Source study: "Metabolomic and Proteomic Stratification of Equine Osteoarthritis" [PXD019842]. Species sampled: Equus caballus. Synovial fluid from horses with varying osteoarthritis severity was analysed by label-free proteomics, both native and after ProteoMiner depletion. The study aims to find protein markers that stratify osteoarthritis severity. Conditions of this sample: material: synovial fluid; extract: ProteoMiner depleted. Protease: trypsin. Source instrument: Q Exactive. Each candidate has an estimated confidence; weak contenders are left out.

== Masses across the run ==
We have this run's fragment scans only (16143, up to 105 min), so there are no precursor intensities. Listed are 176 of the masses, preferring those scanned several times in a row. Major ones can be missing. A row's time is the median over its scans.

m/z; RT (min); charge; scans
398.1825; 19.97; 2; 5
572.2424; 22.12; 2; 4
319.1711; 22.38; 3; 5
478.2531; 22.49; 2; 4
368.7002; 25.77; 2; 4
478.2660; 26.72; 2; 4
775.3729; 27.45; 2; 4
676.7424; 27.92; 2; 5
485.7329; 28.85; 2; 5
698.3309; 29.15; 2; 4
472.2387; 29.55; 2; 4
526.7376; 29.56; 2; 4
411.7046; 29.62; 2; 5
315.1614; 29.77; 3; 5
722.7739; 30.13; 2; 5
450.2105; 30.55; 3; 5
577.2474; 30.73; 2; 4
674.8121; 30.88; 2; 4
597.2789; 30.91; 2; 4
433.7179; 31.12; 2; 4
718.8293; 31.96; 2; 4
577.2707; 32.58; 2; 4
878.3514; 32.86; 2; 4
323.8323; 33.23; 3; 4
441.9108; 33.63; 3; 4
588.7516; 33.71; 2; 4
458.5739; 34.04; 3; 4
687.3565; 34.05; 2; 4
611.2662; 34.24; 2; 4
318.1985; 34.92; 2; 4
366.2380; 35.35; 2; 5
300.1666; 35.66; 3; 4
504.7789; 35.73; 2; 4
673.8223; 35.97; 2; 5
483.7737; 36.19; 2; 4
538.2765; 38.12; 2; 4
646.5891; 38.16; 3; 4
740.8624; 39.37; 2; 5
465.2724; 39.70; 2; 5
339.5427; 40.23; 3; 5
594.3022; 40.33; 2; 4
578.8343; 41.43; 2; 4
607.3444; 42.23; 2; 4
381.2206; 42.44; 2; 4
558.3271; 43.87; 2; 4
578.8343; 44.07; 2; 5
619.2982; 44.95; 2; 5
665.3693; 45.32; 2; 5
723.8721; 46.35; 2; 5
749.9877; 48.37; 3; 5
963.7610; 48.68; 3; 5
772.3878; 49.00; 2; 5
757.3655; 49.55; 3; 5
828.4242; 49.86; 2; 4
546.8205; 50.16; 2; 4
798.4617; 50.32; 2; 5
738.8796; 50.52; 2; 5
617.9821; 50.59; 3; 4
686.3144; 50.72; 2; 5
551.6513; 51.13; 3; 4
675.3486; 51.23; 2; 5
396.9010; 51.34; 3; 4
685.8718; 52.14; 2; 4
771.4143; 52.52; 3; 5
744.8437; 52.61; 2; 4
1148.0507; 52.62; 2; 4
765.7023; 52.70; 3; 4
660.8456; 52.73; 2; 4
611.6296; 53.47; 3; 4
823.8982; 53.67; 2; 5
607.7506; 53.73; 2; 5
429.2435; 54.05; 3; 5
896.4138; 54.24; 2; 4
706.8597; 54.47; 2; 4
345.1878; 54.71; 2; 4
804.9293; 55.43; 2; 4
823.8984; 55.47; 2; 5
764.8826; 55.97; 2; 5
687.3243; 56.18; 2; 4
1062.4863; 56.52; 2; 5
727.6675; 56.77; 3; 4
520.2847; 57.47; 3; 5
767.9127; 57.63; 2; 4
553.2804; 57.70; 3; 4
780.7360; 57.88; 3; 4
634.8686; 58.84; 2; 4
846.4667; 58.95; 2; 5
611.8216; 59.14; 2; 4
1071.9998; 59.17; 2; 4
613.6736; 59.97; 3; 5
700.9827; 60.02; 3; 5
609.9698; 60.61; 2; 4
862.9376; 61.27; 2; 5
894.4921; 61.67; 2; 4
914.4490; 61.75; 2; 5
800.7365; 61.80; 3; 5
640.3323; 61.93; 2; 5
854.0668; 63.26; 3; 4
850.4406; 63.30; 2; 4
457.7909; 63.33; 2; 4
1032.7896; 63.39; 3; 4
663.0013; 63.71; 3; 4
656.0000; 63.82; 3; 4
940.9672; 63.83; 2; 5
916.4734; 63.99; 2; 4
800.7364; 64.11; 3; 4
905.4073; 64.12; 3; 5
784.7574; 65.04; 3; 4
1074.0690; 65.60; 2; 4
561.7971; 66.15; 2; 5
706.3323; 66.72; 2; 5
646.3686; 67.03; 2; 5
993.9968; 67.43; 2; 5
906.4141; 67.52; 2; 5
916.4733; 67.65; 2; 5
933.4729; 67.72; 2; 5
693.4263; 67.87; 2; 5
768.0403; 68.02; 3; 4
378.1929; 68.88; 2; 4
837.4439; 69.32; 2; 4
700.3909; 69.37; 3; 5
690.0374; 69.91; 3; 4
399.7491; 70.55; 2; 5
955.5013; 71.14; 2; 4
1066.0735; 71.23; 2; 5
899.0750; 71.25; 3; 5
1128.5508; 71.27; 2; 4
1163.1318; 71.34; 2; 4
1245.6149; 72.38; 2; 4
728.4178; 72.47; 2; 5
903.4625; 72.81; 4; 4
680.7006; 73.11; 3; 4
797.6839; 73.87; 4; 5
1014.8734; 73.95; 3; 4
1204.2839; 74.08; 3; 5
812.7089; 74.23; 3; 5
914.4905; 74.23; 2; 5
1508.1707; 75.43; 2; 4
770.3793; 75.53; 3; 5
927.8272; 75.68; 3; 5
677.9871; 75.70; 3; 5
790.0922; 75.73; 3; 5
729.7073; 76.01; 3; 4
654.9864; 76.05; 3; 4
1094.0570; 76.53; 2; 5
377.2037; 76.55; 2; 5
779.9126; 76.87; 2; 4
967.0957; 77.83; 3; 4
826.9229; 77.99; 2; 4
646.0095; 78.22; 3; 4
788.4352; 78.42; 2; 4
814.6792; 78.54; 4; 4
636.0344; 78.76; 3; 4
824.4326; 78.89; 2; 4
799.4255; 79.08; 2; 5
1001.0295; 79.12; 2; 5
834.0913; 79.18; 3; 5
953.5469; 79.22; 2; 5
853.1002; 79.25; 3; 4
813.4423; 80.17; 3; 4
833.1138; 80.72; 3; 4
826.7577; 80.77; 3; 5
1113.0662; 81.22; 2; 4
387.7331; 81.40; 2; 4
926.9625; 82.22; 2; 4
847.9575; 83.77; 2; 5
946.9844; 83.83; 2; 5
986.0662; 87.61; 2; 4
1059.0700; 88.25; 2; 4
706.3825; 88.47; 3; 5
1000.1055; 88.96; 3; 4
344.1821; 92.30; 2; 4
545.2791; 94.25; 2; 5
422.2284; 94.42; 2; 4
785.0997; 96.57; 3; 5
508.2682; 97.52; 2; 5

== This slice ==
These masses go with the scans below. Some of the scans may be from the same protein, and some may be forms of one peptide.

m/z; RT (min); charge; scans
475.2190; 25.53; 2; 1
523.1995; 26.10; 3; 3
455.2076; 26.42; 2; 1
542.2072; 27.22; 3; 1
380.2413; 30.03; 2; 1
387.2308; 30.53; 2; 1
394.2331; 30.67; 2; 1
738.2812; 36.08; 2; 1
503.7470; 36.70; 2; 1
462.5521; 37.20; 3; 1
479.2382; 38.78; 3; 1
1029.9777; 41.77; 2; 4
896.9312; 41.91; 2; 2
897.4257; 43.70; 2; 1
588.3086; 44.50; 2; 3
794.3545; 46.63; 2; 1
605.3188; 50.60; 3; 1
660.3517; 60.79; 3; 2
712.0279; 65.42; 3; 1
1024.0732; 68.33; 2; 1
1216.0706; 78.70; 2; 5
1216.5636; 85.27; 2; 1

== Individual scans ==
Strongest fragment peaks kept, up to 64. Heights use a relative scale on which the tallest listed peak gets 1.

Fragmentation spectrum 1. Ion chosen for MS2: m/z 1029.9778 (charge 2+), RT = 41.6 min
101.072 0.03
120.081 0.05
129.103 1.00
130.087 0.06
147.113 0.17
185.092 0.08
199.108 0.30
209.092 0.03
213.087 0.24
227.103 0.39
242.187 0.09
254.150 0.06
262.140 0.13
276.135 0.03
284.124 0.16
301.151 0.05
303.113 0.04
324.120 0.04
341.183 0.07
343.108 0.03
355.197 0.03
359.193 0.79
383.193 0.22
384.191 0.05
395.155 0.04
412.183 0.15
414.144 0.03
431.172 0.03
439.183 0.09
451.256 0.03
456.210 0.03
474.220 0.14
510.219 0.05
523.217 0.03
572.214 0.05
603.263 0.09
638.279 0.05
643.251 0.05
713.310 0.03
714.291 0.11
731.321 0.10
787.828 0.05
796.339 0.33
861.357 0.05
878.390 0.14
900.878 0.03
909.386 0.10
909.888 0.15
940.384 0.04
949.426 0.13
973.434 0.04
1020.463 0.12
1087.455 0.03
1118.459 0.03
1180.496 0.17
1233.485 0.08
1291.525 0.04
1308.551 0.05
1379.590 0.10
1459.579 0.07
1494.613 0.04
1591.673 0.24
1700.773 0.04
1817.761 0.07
Sequence: LKPEPDAQC(cam)AAFQEDPDK
Estimated probability: 99%
Alternatives: none
Assigned peaks: 129.103 [y1-H2O]; 359.193 [y3]; 227.103 [int(PE)]; 796.339 [y14^2+]; 199.108 [int(PE-CO)]; 1591.673 [y14]; 213.087 [int(PD)]; 1180.496 [y10]; 147.113 [y1]; 284.124 [int(PDA)]; 412.183 [int(PDAQ)]; 909.888 [y16^2+ iso1]; 878.390 [y7]; 474.220 [y4]; 262.140 [y2]; 949.426 [y8]; 1020.463 [y9]; 714.291 [y6-NH3]; 909.386 [y16^2+]; 1379.590 [y12]; 731.321 [y6]; 242.187 [b2]; 439.183 [int(PEPD)]; 603.263 [y5]; 185.092 [int(PD-CO)]; 1817.761 [y16]; 341.183 [y3-H2O]; 130.087 [y1-NH3]; 120.081 [imm. F]; 861.357 [y7-NH3]; 572.214 [int(PDAQC(cam))]; 787.828 [y14-NH3^2+]; 643.251 [int(PDAQC(cam)A)]; 1308.551 [y11]; 638.279 [int(PEPDAQ)]; 510.219 [int(PEPDA)]; 1494.613 [y13]; 1291.525 [y11-NH3]; 973.434 [y17^2+]; 1700.773 [b15]; 303.113 [int(C(cam)AA)]; 355.197 [int(KPE)]; 451.256 [b4-NH3]; 101.072 [imm. Q]; 713.310 [y6-H2O]; 276.135 [int(FQ)]; 900.878 [y16-NH3^2+]; 456.210 [y4-H2O]; 431.172 [int(AQC(cam)A)]; 209.092 [int(PE-H2O)]

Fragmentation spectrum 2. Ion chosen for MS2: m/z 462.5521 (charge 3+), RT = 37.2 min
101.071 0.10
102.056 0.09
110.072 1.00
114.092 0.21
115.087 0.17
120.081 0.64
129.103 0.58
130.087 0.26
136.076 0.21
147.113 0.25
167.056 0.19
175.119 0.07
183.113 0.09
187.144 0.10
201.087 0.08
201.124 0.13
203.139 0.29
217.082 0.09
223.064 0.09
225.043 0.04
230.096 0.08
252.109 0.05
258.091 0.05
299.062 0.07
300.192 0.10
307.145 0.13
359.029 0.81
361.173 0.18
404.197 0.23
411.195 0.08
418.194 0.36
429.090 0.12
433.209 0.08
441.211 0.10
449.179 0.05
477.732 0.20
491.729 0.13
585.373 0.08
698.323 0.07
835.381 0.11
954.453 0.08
Sequence: HNRTPDNFPC(cam)K
Estimated probability: 99%
Alternatives: none
Assigned peaks: 110.072 [imm. H]; 120.081 [imm. F]; 129.103 [y1-H2O]; 418.194 [b7^2+]; 130.087 [y1-NH3]; 147.113 [y1]; 404.197 [y3]; 361.173 [b6^2+]; 307.145 [y2]; 491.729 [b8^2+]; 835.381 [b7]; 230.096 [int(PC(cam)-CO)]; 258.091 [int(PC(cam))]; 252.109 [b2]

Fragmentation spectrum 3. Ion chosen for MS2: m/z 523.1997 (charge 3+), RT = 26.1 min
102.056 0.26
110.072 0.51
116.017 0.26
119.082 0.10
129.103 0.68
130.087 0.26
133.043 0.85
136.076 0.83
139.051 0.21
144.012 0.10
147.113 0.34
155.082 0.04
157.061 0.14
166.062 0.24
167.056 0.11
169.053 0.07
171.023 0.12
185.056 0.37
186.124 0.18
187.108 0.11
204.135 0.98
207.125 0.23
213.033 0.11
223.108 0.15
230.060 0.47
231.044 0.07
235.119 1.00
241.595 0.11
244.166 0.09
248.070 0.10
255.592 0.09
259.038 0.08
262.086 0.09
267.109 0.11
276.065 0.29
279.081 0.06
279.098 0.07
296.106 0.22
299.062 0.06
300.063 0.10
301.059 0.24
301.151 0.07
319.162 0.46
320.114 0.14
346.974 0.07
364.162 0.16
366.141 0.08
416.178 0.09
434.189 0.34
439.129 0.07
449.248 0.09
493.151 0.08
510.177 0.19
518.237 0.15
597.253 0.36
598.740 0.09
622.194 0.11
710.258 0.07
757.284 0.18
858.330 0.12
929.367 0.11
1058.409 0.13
Sequence: C(cam)DPHEATC(cam)YDDGK
Estimated probability: 99%
Alternatives: none
Assigned peaks: 235.119 [int(PH)]; 204.135 [y2]; 133.043 [a1]; 136.076 [imm. Y]; 129.103 [y1-H2O]; 110.072 [imm. H]; 319.162 [y3]; 597.253 [y5]; 434.189 [y4]; 147.113 [y1]; 276.065 [b2]; 102.056 [imm. E]; 130.087 [y1-NH3]; 207.125 [int(PH-CO)]; 510.177 [b4]; 186.124 [y2-H2O]; 757.284 [y6]; 364.162 [int(PHE)]; 320.114 [b5^2+]; 1058.409 [y9]; 858.330 [y7]; 267.109 [int(HE)]; 929.367 [y8]; 187.108 [y2-NH3]; 248.070 [a2]; 416.178 [y4-H2O]; 262.086 [int(TC(cam))]; 255.592 [b4^2+]; 301.151 [y3-H2O]; 439.129 [int(C(cam)YD)]; 279.098 [int(YD)]; 710.258 [b6]

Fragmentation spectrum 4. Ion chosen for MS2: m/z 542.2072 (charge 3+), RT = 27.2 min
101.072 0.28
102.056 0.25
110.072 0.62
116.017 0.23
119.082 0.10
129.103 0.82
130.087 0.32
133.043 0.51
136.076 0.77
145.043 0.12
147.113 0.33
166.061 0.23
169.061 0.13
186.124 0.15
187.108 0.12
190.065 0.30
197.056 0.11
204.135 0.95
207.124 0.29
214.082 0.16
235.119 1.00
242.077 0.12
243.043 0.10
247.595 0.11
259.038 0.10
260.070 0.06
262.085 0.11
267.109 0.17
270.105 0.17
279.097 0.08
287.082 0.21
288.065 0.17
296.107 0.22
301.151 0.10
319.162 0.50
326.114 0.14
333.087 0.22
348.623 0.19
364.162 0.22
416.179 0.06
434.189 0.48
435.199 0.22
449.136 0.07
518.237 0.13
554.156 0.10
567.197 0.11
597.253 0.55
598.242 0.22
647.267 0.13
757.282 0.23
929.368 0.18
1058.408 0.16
Compared with scan 3, this peptide measures about 57.02 Da heavier. Recurring here: scan 3's y1, y2, y3, y4, y5, y6, y8 and y9. Shifted by that mass, divided by the ion's charge: that scan's b2 to 333.087, b4 to 567.197, b5^2+ to 348.623.
Sequence: (cam)-C(cam)DPHEATC(cam)YDDGK
Estimated probability: 70%
Alternatives: something else (prob. 30%)
Assigned peaks: 235.119 [int(PH)]; 204.135 [y2]; 129.103 [y1-H2O]; 136.076 [imm. Y]; 110.072 [imm. H]; 597.253 [y5]; 133.043 [imm. C(cam)]; 319.162 [y3]; 434.189 [y4]; 147.113 [y1]; 130.087 [y1-NH3]; 190.065 [a1]; 207.124 [int(PH-CO)]; 102.056 [imm. E]; 757.282 [y6]; 364.162 [int(PHE)]; 598.242 [y10^2+]; 435.199 [int(PHEA)]; 333.087 [b2]; 348.623 [b5^2+]; 929.368 [y8]; 267.109 [int(HE)]; 1058.408 [y9]; 186.124 [y2-H2O]; 187.108 [y2-NH3]; 567.197 [b4]; 262.085 [int(TC(cam))]; 301.151 [y3-H2O]; 554.156 [int(C(cam)YDD)]; 279.097 [int(YD)]; 416.179 [y4-H2O]

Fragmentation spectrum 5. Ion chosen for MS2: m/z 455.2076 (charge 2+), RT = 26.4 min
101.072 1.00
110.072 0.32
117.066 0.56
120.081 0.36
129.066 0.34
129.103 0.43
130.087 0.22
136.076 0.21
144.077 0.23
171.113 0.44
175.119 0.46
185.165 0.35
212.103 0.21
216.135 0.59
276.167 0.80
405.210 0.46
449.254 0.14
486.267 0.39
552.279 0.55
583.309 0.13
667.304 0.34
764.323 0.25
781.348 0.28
Sequence: QNDEFTR
Estimated probability: 95%
Alternatives: none
Assigned peaks: 101.072 [a1]; 276.167 [y2]; 552.279 [y4]; 175.119 [y1]; 120.081 [imm. F]; 667.304 [y5]; 781.348 [y6]; 764.323 [y6-NH3]

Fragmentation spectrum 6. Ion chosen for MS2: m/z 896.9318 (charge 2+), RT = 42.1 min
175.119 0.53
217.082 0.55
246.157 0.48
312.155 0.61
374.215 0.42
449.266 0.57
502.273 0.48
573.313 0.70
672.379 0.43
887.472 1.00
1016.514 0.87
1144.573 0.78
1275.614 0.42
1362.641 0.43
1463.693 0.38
Sequence: DTLTSMQESQVAQQAR
Estimated probability: 99%
Alternatives: none
Assigned peaks: 887.472 [y8]; 1016.514 [y9]; 1144.573 [y10]; 573.313 [y5]; 312.155 [b3-H2O]; 217.082 [b2]; 175.119 [y1]; 246.157 [y2]; 502.273 [y4]; 1362.641 [y12]; 672.379 [y6]; 1275.614 [y11]; 374.215 [y3]; 1463.693 [y13]

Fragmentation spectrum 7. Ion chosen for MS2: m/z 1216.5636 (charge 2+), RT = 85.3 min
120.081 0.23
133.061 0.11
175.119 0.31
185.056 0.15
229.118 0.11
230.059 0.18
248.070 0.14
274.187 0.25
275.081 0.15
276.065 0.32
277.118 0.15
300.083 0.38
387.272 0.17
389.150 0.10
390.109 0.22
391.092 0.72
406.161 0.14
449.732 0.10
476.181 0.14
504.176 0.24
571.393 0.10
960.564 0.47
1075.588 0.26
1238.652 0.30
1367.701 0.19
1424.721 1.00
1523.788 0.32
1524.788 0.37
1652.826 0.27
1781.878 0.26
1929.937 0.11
Sequence: N(deam)C(cam)DLFEEVGEYDFQNALIVR
Estimated probability: 95%
Alternatives: none
Assigned peaks: 1424.721 [y12]; 391.092 [b3]; 960.564 [y8]; 1524.788 [y13 iso1]; 1523.788 [y13]; 276.065 [b2]; 175.119 [y1]; 1238.652 [y10]; 1652.826 [y14]; 1075.588 [y9]; 1781.878 [y15]; 274.187 [y2]; 504.176 [b4]; 120.081 [imm. F]; 1367.701 [y11]; 387.272 [y3]; 277.118 [int(FE)]; 406.161 [int(FEE)]; 248.070 [a2]; 476.181 [a4]; 229.118 [int(DL)]; 571.393 [y5]; 389.150 [int(C(cam)DL)]

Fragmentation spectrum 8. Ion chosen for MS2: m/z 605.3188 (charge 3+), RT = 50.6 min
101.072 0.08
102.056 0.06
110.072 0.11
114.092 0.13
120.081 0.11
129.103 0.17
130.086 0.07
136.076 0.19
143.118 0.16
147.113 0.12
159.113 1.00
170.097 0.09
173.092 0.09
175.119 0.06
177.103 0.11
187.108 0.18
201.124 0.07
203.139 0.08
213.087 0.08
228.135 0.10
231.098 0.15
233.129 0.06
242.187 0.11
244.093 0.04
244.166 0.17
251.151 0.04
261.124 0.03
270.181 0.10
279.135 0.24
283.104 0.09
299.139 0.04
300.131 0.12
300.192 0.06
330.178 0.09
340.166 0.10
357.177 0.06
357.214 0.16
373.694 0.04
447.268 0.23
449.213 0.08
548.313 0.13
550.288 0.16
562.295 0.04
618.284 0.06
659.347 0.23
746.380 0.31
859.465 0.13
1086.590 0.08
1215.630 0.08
Sequence: SVNGQIENLISPDGSRK
Estimated probability: 99%
Alternatives: none
Assigned peaks: 159.113 [a2]; 746.380 [y7]; 659.347 [y6]; 447.268 [y4]; 187.108 [b2]; 129.103 [y1-H2O]; 859.465 [y8]; 147.113 [y1]; 300.131 [int(NGQ)]; 340.166 [b4-H2O]; 228.135 [int(NL)]; 330.178 [y6^2+]; 101.072 [imm. Q]; 1215.630 [y11]; 213.087 [int(PD)]; 1086.590 [y10]; 130.086 [y1-NH3]; 201.124 [int(IS)]; 357.177 [int(IEN)]; 102.056 [imm. E]; 562.295 [y5]; 244.093 [int(EN)]; 373.694 [y7^2+]

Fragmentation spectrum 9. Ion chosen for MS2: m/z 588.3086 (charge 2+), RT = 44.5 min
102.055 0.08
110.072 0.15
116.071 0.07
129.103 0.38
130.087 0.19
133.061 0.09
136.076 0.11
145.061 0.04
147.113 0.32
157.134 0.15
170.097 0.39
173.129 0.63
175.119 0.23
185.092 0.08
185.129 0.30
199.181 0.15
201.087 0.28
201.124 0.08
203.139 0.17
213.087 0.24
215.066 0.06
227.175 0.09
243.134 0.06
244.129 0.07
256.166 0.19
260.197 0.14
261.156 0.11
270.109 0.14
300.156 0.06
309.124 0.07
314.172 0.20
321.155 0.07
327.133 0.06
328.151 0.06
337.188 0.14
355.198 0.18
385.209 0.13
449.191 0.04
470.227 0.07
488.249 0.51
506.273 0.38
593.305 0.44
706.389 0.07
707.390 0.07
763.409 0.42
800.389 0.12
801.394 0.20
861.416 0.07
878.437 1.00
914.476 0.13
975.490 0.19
Sequence: TVPSIETWSR
Estimated probability: 99%
Alternatives: none
Assigned peaks: 878.437 [y7]; 173.129 [a2]; 488.249 [y8^2+]; 175.119 [y1]; 975.490 [y8]; 385.209 [b4]; 201.124 [b2]; 102.055 [imm. E]; 861.416 [y7-NH3]

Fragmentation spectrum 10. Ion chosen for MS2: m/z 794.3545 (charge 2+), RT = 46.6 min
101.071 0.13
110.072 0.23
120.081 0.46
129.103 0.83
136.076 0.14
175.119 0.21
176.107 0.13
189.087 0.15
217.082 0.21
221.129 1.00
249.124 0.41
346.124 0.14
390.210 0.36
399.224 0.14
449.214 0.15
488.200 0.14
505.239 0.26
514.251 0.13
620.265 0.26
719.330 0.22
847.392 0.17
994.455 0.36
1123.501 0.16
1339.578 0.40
Sequence: TFSEEFQVDDTNR
Estimated probability: 99%
Alternatives: none
Assigned peaks: 221.129 [a2]; 120.081 [imm. F]; 249.124 [b2]; 1339.578 [y11]; 994.455 [y8]; 390.210 [y3]; 505.239 [y4]; 620.265 [y5]; 719.330 [y6]; 217.082 [int(SE)]; 175.119 [y1]; 847.392 [y7]; 1123.501 [y9]; 189.087 [int(SE-CO)]; 346.124 [int(SEE)]; 101.071 [imm. Q]

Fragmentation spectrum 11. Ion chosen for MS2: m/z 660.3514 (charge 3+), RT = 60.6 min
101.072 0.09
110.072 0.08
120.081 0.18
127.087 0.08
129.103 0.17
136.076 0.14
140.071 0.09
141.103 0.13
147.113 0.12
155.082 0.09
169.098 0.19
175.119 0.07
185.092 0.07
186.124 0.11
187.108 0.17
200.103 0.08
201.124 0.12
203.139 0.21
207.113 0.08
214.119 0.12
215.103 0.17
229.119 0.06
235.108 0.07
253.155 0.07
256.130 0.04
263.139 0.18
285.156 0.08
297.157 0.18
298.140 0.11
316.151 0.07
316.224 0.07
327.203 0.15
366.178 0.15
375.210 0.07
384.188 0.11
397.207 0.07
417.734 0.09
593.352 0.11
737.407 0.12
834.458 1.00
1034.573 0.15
Sequence: VDLSFSPAQSLPGSPAHLR
Estimated probability: 90%
Alternatives: none
Assigned peaks: 834.458 [y8]; 169.098 [int(PA)]; 120.081 [imm. F]; 297.157 [int(PAQ)]; 187.108 [a2]; 215.103 [b2]; 1034.573 [y10]; 141.103 [int(PA-CO)]; 737.407 [y7]; 201.124 [int(LS)]; 384.188 [int(SPAQ)]; 593.352 [y5]; 298.140 [int(DLS-H2O)]; 101.072 [imm. Q]; 155.082 [int(PG)]; 417.734 [y8^2+]; 200.103 [int(AQ)]; 207.113 [int(SF-CO)]; 127.087 [int(PG-CO)]; 110.072 [imm. H]; 397.207 [b4-H2O]; 175.119 [y1]; 235.108 [int(SF)]; 185.092 [int(SP)]; 316.151 [int(DLS)]; 229.119 [int(DL)]; 256.130 [int(SPA)]

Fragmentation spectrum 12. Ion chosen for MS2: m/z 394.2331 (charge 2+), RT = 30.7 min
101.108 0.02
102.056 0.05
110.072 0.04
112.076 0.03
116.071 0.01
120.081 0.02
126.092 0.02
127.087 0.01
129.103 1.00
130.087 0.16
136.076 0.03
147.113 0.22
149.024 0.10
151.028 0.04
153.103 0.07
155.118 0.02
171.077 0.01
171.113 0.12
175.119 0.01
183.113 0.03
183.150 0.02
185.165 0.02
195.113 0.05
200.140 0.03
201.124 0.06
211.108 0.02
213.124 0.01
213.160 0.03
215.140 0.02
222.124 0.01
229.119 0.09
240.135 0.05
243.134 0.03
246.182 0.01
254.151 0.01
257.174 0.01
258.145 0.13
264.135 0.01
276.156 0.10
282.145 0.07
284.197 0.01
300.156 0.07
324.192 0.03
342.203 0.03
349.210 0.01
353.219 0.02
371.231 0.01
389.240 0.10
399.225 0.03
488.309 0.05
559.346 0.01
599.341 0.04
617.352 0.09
Sequence: VEAVLEK
Estimated probability: 95%
Alternatives: none
Assigned peaks: 129.103 [y1-H2O]; 147.113 [y1]; 130.087 [y1-NH3]; 258.145 [y2-H2O]; 389.240 [y3]; 276.156 [y2]; 229.119 [b2]; 282.145 [b3-H2O]; 300.156 [b3]; 201.124 [a2]; 102.056 [imm. E]; 488.309 [y4]; 342.203 [int(VLE)]; 399.225 [b4]; 324.192 [int(VLE-H2O)]; 211.108 [b2-H2O]; 101.108 [imm. K]; 559.346 [y5]; 371.231 [y3-H2O]; 284.197 [int(AVL)]

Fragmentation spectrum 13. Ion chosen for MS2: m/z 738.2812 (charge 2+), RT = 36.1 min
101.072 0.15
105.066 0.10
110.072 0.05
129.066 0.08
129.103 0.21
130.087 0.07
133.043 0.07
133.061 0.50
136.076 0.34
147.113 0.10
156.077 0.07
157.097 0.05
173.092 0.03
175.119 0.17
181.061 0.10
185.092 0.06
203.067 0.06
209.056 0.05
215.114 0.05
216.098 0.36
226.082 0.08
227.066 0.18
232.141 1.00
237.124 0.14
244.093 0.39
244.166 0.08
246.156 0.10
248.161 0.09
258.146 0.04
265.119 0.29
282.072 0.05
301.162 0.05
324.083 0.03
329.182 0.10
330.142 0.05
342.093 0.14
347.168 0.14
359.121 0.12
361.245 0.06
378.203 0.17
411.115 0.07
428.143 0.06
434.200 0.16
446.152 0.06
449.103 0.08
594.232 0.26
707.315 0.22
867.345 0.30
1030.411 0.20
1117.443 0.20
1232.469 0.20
Sequence: DQDSYC(cam)LC(cam)SN(deam)GR
Estimated probability: 99%
Alternatives: none
Assigned peaks: 232.141 [y2]; 244.093 [b2]; 216.098 [a2]; 136.076 [imm. Y]; 867.345 [y7]; 594.232 [y5]; 707.315 [y6]; 1232.469 [y10]; 1117.443 [y9]; 1030.411 [y8]; 227.066 [b2-NH3]; 175.119 [y1]; 434.200 [y4]; 101.072 [imm. Q]; 347.168 [y3]; 342.093 [b3-NH3]; 359.121 [b3]; 226.082 [b2-H2O]; 133.043 [imm. C(cam)]; 446.152 [b4]; 428.143 [b4-H2O]; 203.067 [int(DS)]; 215.114 [y2-NH3]; 330.142 [y3-NH3]

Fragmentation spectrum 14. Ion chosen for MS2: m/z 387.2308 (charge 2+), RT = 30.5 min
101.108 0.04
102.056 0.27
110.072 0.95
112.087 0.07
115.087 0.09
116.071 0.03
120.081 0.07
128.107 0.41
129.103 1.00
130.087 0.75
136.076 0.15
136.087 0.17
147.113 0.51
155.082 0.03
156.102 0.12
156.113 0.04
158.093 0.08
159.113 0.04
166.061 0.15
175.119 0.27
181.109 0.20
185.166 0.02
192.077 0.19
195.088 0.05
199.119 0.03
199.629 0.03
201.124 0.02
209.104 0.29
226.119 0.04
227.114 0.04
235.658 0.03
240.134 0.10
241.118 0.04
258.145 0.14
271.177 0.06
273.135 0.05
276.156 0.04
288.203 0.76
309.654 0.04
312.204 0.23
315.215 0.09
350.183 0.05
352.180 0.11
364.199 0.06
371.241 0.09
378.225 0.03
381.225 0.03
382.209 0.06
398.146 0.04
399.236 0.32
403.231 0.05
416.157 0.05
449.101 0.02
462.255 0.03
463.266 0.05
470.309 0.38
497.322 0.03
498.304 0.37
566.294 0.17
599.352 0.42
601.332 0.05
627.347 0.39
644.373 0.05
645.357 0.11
Sequence: KAAQVEK
Estimated probability: 90%
Alternatives: KKPSGEK (prob. 5%)
Assigned peaks under the best match: 129.103 [y1-H2O]; 130.087 [y1-NH3]; 147.113 [y1]; 599.352 [a6]; 627.347 [b6]; 470.309 [a5]; 498.304 [b5]; 399.236 [b4]; 102.056 [imm. E]; 258.145 [y2-H2O]; 645.357 [y6]; 371.241 [a4]; 271.177 [b3]; 382.209 [b4-NH3]; 276.156 [y2]; 101.108 [a1]; 381.225 [b4-H2O]; 378.225 [prec-H2O^2+]

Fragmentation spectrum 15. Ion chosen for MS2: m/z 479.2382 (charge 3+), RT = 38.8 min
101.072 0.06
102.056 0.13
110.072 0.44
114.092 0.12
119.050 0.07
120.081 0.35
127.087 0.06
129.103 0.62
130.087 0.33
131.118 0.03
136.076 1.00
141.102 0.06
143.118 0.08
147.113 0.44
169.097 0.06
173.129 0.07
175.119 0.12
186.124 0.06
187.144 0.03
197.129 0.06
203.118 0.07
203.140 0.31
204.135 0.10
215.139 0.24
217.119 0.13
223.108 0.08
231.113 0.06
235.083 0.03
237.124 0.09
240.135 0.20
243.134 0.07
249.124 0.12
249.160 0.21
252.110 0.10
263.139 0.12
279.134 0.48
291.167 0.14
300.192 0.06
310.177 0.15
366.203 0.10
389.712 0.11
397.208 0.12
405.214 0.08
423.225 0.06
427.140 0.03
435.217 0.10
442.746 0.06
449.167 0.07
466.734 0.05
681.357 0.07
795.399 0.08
Sequence: IEFNHNANVSYK
Estimated probability: 99%
Alternatives: none
Assigned peaks: 136.076 [imm. Y]; 129.103 [y1-H2O]; 110.072 [imm. H]; 147.113 [y1]; 120.081 [imm. F]; 130.087 [y1-NH3]; 215.139 [a2]; 310.177 [y2]; 102.056 [imm. E]; 397.208 [y3]; 252.110 [int(NH)]; 795.399 [y7]; 243.134 [b2]; 681.357 [y6]; 466.734 [y8^2+]

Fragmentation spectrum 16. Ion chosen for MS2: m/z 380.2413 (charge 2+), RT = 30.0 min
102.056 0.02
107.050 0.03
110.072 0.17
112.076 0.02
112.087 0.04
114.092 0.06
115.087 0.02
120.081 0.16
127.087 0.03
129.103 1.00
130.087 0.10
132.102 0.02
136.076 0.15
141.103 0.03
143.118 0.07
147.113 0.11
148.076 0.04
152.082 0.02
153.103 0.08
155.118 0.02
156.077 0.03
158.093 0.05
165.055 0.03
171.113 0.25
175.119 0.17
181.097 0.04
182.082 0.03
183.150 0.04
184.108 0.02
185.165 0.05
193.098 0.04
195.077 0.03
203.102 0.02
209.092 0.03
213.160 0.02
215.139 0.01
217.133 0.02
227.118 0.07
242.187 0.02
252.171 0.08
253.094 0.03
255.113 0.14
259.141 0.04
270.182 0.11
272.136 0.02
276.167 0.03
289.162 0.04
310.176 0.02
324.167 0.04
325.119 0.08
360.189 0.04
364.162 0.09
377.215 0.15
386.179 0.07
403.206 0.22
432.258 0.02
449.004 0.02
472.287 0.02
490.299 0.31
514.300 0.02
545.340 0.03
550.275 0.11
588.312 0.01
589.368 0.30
Sequence: VAVLTTR
Estimated probability: 99%
Alternatives: none
Assigned peaks: 490.299 [y4]; 589.368 [y5]; 171.113 [b2]; 175.119 [y1]; 377.215 [y3]; 270.182 [b3]; 252.171 [b3-H2O]; 153.103 [b2-H2O]; 143.118 [a2]; 158.093 [y1-NH3]; 259.141 [y2-NH3]; 360.189 [y3-NH3]; 112.087 [imm. R-NH3]; 276.167 [y2]; 242.187 [a3]; 472.287 [y4-H2O]

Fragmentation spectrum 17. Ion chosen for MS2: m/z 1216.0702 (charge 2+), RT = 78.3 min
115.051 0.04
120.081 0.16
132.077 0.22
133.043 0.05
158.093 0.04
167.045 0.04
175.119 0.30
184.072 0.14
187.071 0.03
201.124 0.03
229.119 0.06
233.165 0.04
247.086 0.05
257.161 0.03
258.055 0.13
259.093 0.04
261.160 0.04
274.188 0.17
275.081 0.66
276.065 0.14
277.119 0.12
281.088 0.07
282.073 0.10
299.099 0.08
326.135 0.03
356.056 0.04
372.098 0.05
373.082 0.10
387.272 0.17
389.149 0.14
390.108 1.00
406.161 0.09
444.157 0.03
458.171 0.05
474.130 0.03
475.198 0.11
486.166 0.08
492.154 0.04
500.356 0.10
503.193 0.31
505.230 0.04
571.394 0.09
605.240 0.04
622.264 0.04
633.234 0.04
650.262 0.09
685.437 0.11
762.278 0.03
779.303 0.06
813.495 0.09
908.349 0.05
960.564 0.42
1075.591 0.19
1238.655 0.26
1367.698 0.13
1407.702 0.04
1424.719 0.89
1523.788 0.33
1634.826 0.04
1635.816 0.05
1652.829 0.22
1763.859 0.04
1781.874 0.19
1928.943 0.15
Compared with scan 7, the neutral mass is about 0.99 Da lighter. Recurring here: scan 7's y8, y9, y10, y11, y12, y13, y14 and y15. Moved by the same mass: that scan's b2 to 275.081, b3 to 390.108, b4 to 503.193.
Sequence: NC(cam)DLFEEVGEYDFQNALIVR
Estimated probability: 99%
Alternatives: none
Assigned peaks: 390.108 [b3]; 1424.719 [y12]; 275.081 [b2]; 960.564 [y8]; 1523.788 [y13]; 503.193 [b4]; 175.119 [y1]; 1238.655 [y10]; 1652.829 [y14]; 1075.591 [y9]; 1781.874 [y15]; 274.188 [y2]; 387.272 [y3]; 120.081 [imm. F]; 1928.943 [y16]; 276.065 [int(C(cam)D)]; 389.149 [int(C(cam)DL)]; 258.055 [b2-NH3]; 1367.698 [y11]; 277.119 [int(FE)]; 685.437 [y6]; 475.198 [a4]; 500.356 [y4]; 373.082 [b3-NH3]; 813.495 [y7]; 650.262 [b5]; 571.394 [y5]; 406.161 [int(FEE)]; 486.166 [b4-NH3]; 779.303 [b6]; 229.119 [int(DL)]; 247.086 [a2]; 133.043 [imm. C(cam)]; 908.349 [b7]; 372.098 [b3-H2O]; 1635.816 [y14-NH3]; 1407.702 [y12-NH3]; 1763.859 [y15-H2O]; 505.230 [int(DLFE)]; 1634.826 [y14-H2O]; 259.093 [int(EE)]; 622.264 [a5]; 261.160 [int(LF)]; 633.234 [b5-NH3]; 158.093 [y1-NH3]; 233.165 [int(LF-CO)]; 187.071 [int(GE)]; 257.161 [y2-NH3]; 201.124 [int(DL-CO)]; 762.278 [b6-NH3]

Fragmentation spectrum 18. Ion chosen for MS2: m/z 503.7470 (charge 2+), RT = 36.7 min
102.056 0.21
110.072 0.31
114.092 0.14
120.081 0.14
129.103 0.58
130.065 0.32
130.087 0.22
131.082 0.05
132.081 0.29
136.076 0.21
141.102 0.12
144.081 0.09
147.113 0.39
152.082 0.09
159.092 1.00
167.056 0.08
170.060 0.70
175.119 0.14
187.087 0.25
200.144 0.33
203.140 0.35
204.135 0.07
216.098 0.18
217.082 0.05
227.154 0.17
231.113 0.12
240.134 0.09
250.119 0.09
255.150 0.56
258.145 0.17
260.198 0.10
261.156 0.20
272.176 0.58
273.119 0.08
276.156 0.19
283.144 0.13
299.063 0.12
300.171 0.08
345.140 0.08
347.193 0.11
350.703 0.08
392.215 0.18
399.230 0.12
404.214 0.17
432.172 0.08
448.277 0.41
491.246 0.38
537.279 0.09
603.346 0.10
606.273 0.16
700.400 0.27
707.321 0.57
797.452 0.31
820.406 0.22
Sequence: WLTDSGAEK
Estimated probability: 99%
Alternatives: none
Assigned peaks: 159.092 [imm. W]; 272.176 [a2]; 129.103 [y1-H2O]; 707.321 [y7]; 147.113 [y1]; 491.246 [y5]; 130.087 [y1-NH3]; 820.406 [y8]; 102.056 [imm. E]; 276.156 [y2]; 216.098 [int(SGA)]; 258.145 [y2-H2O]; 404.214 [y4]; 606.273 [y6]; 347.193 [y3]; 345.140 [int(SGAE)]; 300.171 [b2]

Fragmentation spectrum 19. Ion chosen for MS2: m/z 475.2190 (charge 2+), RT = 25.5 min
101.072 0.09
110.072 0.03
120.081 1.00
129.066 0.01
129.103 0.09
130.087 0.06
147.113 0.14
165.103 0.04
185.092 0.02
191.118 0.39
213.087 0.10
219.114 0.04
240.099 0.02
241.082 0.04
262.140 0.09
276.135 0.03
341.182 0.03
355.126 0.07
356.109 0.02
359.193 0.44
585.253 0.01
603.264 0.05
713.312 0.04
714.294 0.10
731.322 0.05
Compared with scan 1, this peptide measures about 1109.52 Da lighter. Recurring here: that scan's y1, y2, y3, y5 and y6.
Sequence: AFQEDPDK
Estimated probability: 99%
Alternatives: none
Assigned peaks: 120.081 [imm. F]; 359.193 [y3]; 191.118 [a2]; 147.113 [y1]; 213.087 [int(DP)]; 714.294 [y6-NH3]; 262.140 [y2]; 129.103 [y1-H2O]; 101.072 [imm. Q]; 130.087 [y1-NH3]; 731.322 [y6]; 603.264 [y5]; 219.114 [b2]; 713.312 [y6-H2O]; 341.182 [y3-H2O]; 276.135 [int(FQ)]; 185.092 [int(DP-CO)]; 585.253 [y5-H2O]

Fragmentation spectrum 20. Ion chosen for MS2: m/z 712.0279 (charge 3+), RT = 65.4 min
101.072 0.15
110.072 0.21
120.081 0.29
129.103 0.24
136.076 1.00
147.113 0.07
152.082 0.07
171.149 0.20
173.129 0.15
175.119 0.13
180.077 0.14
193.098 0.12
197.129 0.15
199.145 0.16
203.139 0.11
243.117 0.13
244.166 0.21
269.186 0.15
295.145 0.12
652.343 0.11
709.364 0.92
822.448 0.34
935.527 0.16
Sequence: VVYTC(cam)VEGYQLIGSINYR
Estimated probability: 90%
Alternatives: none
Assigned peaks: 136.076 [imm. Y]; 709.364 [y6]; 822.448 [y7]; 171.149 [a2]; 935.527 [y8]; 199.145 [b2]; 101.072 [imm. Q]; 175.119 [y1]; 652.343 [y5]

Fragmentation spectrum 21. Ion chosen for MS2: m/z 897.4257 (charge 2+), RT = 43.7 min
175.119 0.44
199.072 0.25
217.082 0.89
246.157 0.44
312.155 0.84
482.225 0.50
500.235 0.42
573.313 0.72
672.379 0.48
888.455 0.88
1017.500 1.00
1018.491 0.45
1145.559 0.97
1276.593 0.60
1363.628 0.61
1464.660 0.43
Against scan 6, the neutral mass is about 0.99 Da heavier. Recurring here: scan 6's b2, y1, y2, y5 and y6. Moved by the same mass: that scan's y8 to 888.455, y9 to 1017.500, y10 to 1145.559, y11 to 1276.593, y12 to 1363.628.
Sequence: DTLTSMQESQ(deam)VAQQAR
Estimated probability: 95%
Alternatives: none
Assigned peaks: 1017.500 [y9]; 1145.559 [y10]; 217.082 [b2]; 888.455 [y8]; 312.155 [b3-H2O]; 573.313 [y5]; 1363.628 [y12]; 1276.593 [y11]; 672.379 [y6]; 246.157 [y2]; 175.119 [y1]; 500.235 [b5-H2O]; 199.072 [b2-H2O]

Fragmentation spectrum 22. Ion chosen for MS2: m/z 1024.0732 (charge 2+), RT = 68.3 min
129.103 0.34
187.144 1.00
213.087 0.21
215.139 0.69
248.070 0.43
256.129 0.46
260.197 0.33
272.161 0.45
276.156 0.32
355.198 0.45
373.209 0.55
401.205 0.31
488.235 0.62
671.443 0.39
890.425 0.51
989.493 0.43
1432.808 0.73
Sequence: TITGLEPGTEYTIQVIAIK
Estimated probability: 90%
Alternatives: none
Assigned peaks: 187.144 [a2]; 1432.808 [y13]; 215.139 [b2]; 373.209 [b4]; 256.129 [int(PGT)]; 272.161 [int(ITG)]; 355.198 [b4-H2O]; 671.443 [y6]; 129.103 [y1-H2O]; 260.197 [y2]; 401.205 [int(TGLE)]

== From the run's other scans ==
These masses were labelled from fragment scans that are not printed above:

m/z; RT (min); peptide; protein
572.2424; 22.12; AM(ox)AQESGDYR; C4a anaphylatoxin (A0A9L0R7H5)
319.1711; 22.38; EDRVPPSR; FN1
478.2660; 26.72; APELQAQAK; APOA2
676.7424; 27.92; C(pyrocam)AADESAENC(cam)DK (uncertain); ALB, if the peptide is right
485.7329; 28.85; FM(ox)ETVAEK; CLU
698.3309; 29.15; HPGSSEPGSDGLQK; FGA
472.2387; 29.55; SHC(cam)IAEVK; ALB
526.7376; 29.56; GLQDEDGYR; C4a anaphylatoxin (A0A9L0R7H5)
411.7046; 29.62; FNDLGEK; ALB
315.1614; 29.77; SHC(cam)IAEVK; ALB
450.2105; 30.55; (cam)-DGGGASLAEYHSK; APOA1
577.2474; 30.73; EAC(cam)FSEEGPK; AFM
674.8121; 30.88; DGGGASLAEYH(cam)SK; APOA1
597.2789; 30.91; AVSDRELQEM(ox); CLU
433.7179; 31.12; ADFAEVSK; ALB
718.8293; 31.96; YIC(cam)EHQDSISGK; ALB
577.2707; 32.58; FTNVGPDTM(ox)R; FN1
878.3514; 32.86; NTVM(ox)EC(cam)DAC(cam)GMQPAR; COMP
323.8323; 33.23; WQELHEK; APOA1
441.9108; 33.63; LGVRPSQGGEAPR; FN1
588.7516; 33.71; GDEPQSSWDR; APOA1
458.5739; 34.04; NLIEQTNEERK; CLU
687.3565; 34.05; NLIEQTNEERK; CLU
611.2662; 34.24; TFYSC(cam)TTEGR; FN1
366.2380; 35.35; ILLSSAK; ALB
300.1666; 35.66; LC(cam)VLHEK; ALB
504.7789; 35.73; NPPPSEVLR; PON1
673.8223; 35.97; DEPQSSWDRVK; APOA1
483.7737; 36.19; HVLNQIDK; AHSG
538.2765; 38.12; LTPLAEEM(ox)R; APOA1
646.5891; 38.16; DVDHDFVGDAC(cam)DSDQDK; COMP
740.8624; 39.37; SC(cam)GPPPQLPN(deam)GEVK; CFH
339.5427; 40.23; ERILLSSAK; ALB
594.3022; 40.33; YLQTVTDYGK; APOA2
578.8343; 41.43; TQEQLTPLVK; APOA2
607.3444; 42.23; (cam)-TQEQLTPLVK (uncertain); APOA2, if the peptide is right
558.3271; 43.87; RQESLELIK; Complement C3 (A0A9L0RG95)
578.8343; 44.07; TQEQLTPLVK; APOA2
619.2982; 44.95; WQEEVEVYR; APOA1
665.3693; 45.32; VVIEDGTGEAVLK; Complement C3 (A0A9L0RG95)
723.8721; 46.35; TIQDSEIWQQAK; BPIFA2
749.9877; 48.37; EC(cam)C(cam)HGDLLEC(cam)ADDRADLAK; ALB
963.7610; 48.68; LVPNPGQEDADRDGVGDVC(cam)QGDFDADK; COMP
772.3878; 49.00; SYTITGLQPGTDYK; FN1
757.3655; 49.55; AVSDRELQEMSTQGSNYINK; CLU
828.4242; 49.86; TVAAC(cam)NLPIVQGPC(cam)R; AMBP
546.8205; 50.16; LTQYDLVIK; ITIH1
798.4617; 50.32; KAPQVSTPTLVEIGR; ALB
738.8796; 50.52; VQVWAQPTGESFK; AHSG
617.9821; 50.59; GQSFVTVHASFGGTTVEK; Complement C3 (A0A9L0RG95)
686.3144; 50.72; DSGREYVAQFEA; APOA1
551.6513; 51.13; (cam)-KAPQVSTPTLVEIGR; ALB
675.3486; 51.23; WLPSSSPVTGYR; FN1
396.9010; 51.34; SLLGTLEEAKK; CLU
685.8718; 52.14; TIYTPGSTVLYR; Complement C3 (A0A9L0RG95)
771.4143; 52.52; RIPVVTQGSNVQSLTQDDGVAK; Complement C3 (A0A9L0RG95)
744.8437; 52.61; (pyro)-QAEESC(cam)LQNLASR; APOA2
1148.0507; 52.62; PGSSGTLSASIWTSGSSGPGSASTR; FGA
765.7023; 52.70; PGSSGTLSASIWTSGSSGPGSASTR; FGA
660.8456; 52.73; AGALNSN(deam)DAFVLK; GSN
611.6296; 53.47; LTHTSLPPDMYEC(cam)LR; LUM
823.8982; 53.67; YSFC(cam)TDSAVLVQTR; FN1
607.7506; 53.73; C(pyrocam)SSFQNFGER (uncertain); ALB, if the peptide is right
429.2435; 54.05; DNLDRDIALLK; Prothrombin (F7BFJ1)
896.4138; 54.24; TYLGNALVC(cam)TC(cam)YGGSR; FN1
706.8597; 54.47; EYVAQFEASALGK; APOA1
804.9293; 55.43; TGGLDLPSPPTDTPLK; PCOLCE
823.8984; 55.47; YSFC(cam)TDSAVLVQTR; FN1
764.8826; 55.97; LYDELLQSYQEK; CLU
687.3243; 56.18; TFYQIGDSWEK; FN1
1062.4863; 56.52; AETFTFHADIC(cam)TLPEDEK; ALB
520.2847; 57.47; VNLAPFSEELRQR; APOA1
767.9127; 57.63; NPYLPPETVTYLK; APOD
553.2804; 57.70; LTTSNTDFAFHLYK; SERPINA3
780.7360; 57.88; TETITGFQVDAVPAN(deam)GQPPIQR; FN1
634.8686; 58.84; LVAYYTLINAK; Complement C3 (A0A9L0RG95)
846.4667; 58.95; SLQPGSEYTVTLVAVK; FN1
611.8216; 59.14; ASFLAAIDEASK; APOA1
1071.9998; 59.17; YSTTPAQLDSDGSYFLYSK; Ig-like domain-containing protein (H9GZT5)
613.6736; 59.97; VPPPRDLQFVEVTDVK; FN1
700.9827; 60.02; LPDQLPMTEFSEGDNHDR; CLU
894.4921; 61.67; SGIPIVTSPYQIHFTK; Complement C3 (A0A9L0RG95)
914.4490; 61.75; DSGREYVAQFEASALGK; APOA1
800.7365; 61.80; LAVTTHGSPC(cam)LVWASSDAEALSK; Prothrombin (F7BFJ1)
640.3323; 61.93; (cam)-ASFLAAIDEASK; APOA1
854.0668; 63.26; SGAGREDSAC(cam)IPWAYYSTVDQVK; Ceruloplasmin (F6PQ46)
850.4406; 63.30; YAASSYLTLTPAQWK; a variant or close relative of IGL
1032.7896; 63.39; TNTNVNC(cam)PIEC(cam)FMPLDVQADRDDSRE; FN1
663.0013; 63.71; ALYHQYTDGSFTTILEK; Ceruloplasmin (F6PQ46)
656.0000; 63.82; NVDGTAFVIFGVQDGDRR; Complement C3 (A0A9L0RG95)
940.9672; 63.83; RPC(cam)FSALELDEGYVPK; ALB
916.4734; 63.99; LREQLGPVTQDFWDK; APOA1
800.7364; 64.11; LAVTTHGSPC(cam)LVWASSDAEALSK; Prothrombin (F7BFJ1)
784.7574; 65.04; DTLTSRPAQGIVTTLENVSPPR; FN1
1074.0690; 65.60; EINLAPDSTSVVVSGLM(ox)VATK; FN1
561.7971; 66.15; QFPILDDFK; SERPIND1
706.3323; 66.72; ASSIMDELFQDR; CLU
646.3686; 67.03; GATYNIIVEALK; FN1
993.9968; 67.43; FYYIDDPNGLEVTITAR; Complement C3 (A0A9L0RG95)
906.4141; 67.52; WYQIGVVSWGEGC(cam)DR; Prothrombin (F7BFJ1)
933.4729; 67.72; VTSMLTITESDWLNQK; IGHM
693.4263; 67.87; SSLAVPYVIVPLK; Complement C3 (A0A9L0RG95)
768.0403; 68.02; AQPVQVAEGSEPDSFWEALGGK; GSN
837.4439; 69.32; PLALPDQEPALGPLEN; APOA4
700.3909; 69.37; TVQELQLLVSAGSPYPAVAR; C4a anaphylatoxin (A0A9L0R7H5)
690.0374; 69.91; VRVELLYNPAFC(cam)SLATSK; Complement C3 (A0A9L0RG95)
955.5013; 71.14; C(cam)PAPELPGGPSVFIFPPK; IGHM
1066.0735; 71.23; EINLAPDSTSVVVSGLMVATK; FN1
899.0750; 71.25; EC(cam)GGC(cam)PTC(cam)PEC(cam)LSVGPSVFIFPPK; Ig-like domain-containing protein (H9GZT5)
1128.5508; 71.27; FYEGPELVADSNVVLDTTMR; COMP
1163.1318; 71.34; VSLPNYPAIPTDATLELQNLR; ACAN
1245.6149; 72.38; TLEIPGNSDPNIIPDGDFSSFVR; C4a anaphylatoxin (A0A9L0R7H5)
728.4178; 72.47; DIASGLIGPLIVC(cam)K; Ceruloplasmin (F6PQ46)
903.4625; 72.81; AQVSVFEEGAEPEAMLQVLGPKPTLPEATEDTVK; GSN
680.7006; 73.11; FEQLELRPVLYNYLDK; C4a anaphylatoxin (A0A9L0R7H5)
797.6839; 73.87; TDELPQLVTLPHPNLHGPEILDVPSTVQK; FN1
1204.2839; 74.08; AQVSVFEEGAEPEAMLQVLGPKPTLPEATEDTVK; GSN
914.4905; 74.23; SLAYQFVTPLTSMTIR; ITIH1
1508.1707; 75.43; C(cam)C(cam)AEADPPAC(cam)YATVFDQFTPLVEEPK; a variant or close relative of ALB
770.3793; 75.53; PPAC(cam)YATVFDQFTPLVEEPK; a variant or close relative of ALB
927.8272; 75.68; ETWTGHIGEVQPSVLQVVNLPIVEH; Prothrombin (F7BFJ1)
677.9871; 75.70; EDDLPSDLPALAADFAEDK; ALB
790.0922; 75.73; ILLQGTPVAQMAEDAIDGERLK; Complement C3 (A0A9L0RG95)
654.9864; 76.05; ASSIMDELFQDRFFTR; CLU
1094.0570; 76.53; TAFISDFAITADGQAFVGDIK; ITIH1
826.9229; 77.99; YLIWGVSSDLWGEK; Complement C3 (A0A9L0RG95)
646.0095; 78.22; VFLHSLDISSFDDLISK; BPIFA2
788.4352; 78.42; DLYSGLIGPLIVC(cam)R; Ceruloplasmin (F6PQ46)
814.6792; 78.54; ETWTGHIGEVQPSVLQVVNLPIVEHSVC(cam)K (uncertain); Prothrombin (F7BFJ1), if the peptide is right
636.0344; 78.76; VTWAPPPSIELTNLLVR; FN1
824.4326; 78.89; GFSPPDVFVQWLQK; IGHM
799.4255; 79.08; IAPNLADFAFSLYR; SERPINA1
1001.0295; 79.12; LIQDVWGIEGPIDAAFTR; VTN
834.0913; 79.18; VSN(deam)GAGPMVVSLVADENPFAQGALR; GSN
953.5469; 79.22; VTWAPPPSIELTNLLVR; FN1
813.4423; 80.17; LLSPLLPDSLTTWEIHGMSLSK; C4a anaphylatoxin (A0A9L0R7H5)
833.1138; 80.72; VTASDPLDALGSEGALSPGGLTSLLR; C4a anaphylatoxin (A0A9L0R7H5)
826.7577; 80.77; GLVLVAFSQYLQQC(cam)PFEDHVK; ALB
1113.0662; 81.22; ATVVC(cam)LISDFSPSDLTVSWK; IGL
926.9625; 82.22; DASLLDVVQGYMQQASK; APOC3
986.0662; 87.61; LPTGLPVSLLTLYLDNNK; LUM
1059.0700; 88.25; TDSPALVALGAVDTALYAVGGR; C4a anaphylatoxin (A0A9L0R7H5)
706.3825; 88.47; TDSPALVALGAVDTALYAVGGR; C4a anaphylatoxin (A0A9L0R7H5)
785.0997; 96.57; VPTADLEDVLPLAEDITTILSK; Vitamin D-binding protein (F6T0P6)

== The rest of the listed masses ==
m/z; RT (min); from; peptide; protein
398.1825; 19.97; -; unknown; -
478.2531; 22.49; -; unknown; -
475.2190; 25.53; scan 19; AFQEDPDK; ALB
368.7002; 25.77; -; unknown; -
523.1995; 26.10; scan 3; C(cam)DPHEATC(cam)YDDGK; FN1
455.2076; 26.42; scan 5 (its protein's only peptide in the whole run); QNDEFTR; RYR3 (rests on one peptide)
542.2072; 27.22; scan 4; (cam)-C(cam)DPHEATC(cam)YDDGK (uncertain); FN1, if the peptide is right
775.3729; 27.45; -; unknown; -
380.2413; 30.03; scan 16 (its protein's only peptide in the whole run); VAVLTTR; Reverse transcriptase domain-containing protein (A0A9L0SHE0) (rests on one peptide)
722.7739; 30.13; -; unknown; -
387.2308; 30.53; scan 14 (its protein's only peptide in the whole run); KAAQVEK; URGCP (rests on one peptide)
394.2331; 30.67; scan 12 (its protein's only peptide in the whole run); VEAVLEK; PNKP (rests on one peptide)
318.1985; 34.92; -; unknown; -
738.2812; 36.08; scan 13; DQDSYC(cam)LC(cam)SN(deam)GR; A2M
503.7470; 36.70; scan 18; WLTDSGAEK; COL3A1
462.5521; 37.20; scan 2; HNRTPDNFPC(cam)K; PLG
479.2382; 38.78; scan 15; IEFNHNANVSYK; CFH
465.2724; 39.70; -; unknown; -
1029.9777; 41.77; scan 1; LKPEPDAQC(cam)AAFQEDPDK; ALB
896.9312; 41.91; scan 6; DTLTSMQESQVAQQAR; APOC3
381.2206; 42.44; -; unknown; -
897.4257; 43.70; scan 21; DTLTSMQESQ(deam)VAQQAR; APOC3
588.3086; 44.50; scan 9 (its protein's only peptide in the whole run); TVPSIETWSR; FCRL1 (rests on one peptide)
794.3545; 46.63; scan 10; TFSEEFQVDDTNR; Pregnancy zone protein (F6REX3)
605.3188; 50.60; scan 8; SVNGQIENLISPDGSRK; COL3A1
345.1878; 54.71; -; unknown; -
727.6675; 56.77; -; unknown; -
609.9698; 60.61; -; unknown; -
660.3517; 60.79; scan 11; VDLSFSPAQSLPGSPAHLR; A2M
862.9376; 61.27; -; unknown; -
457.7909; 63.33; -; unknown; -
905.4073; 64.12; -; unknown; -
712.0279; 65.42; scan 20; VVYTC(cam)VEGYQLIGSINYR; CFH
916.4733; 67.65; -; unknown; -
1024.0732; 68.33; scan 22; TITGLEPGTEYTIQVIAIK; FN1
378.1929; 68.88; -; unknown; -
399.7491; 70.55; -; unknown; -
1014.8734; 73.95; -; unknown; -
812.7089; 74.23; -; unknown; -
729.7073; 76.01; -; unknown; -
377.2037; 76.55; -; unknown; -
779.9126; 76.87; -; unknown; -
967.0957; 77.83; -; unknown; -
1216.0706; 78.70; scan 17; NC(cam)DLFEEVGEYDFQNALIVR; ALB
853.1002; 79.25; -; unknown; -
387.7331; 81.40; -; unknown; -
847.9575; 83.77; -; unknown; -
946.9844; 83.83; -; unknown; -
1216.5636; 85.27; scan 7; N(deam)C(cam)DLFEEVGEYDFQNALIVR; ALB
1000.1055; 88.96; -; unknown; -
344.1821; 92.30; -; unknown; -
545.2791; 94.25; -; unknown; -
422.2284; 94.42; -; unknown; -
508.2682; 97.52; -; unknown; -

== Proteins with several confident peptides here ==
- Scans 1, 7, 17 and 19: 3 peptides of Albumin (ALB, P35747). These scans cover residues 139-156 and 414-433 of its 607 residues.
- Scans 3 and 22: 2 peptides of Fibronectin (FN1, Q28377). These scans cover residues 2050-2068 and 2379-2391 of its 2477 residues. Scan 4 may belong here too.
- Scans 8 and 18: 2 peptides of Collagen type III alpha 1 chain (COL3A1, A0A9L0T3T3). These scans cover residues 1237-1253 and 1312-1320 of its 1463 residues.
- Scans 15 and 20: 2 peptides of Complement factor H (CFH, F7E3H8). These scans cover residues 118-135 and 777-788 of its 1192 residues.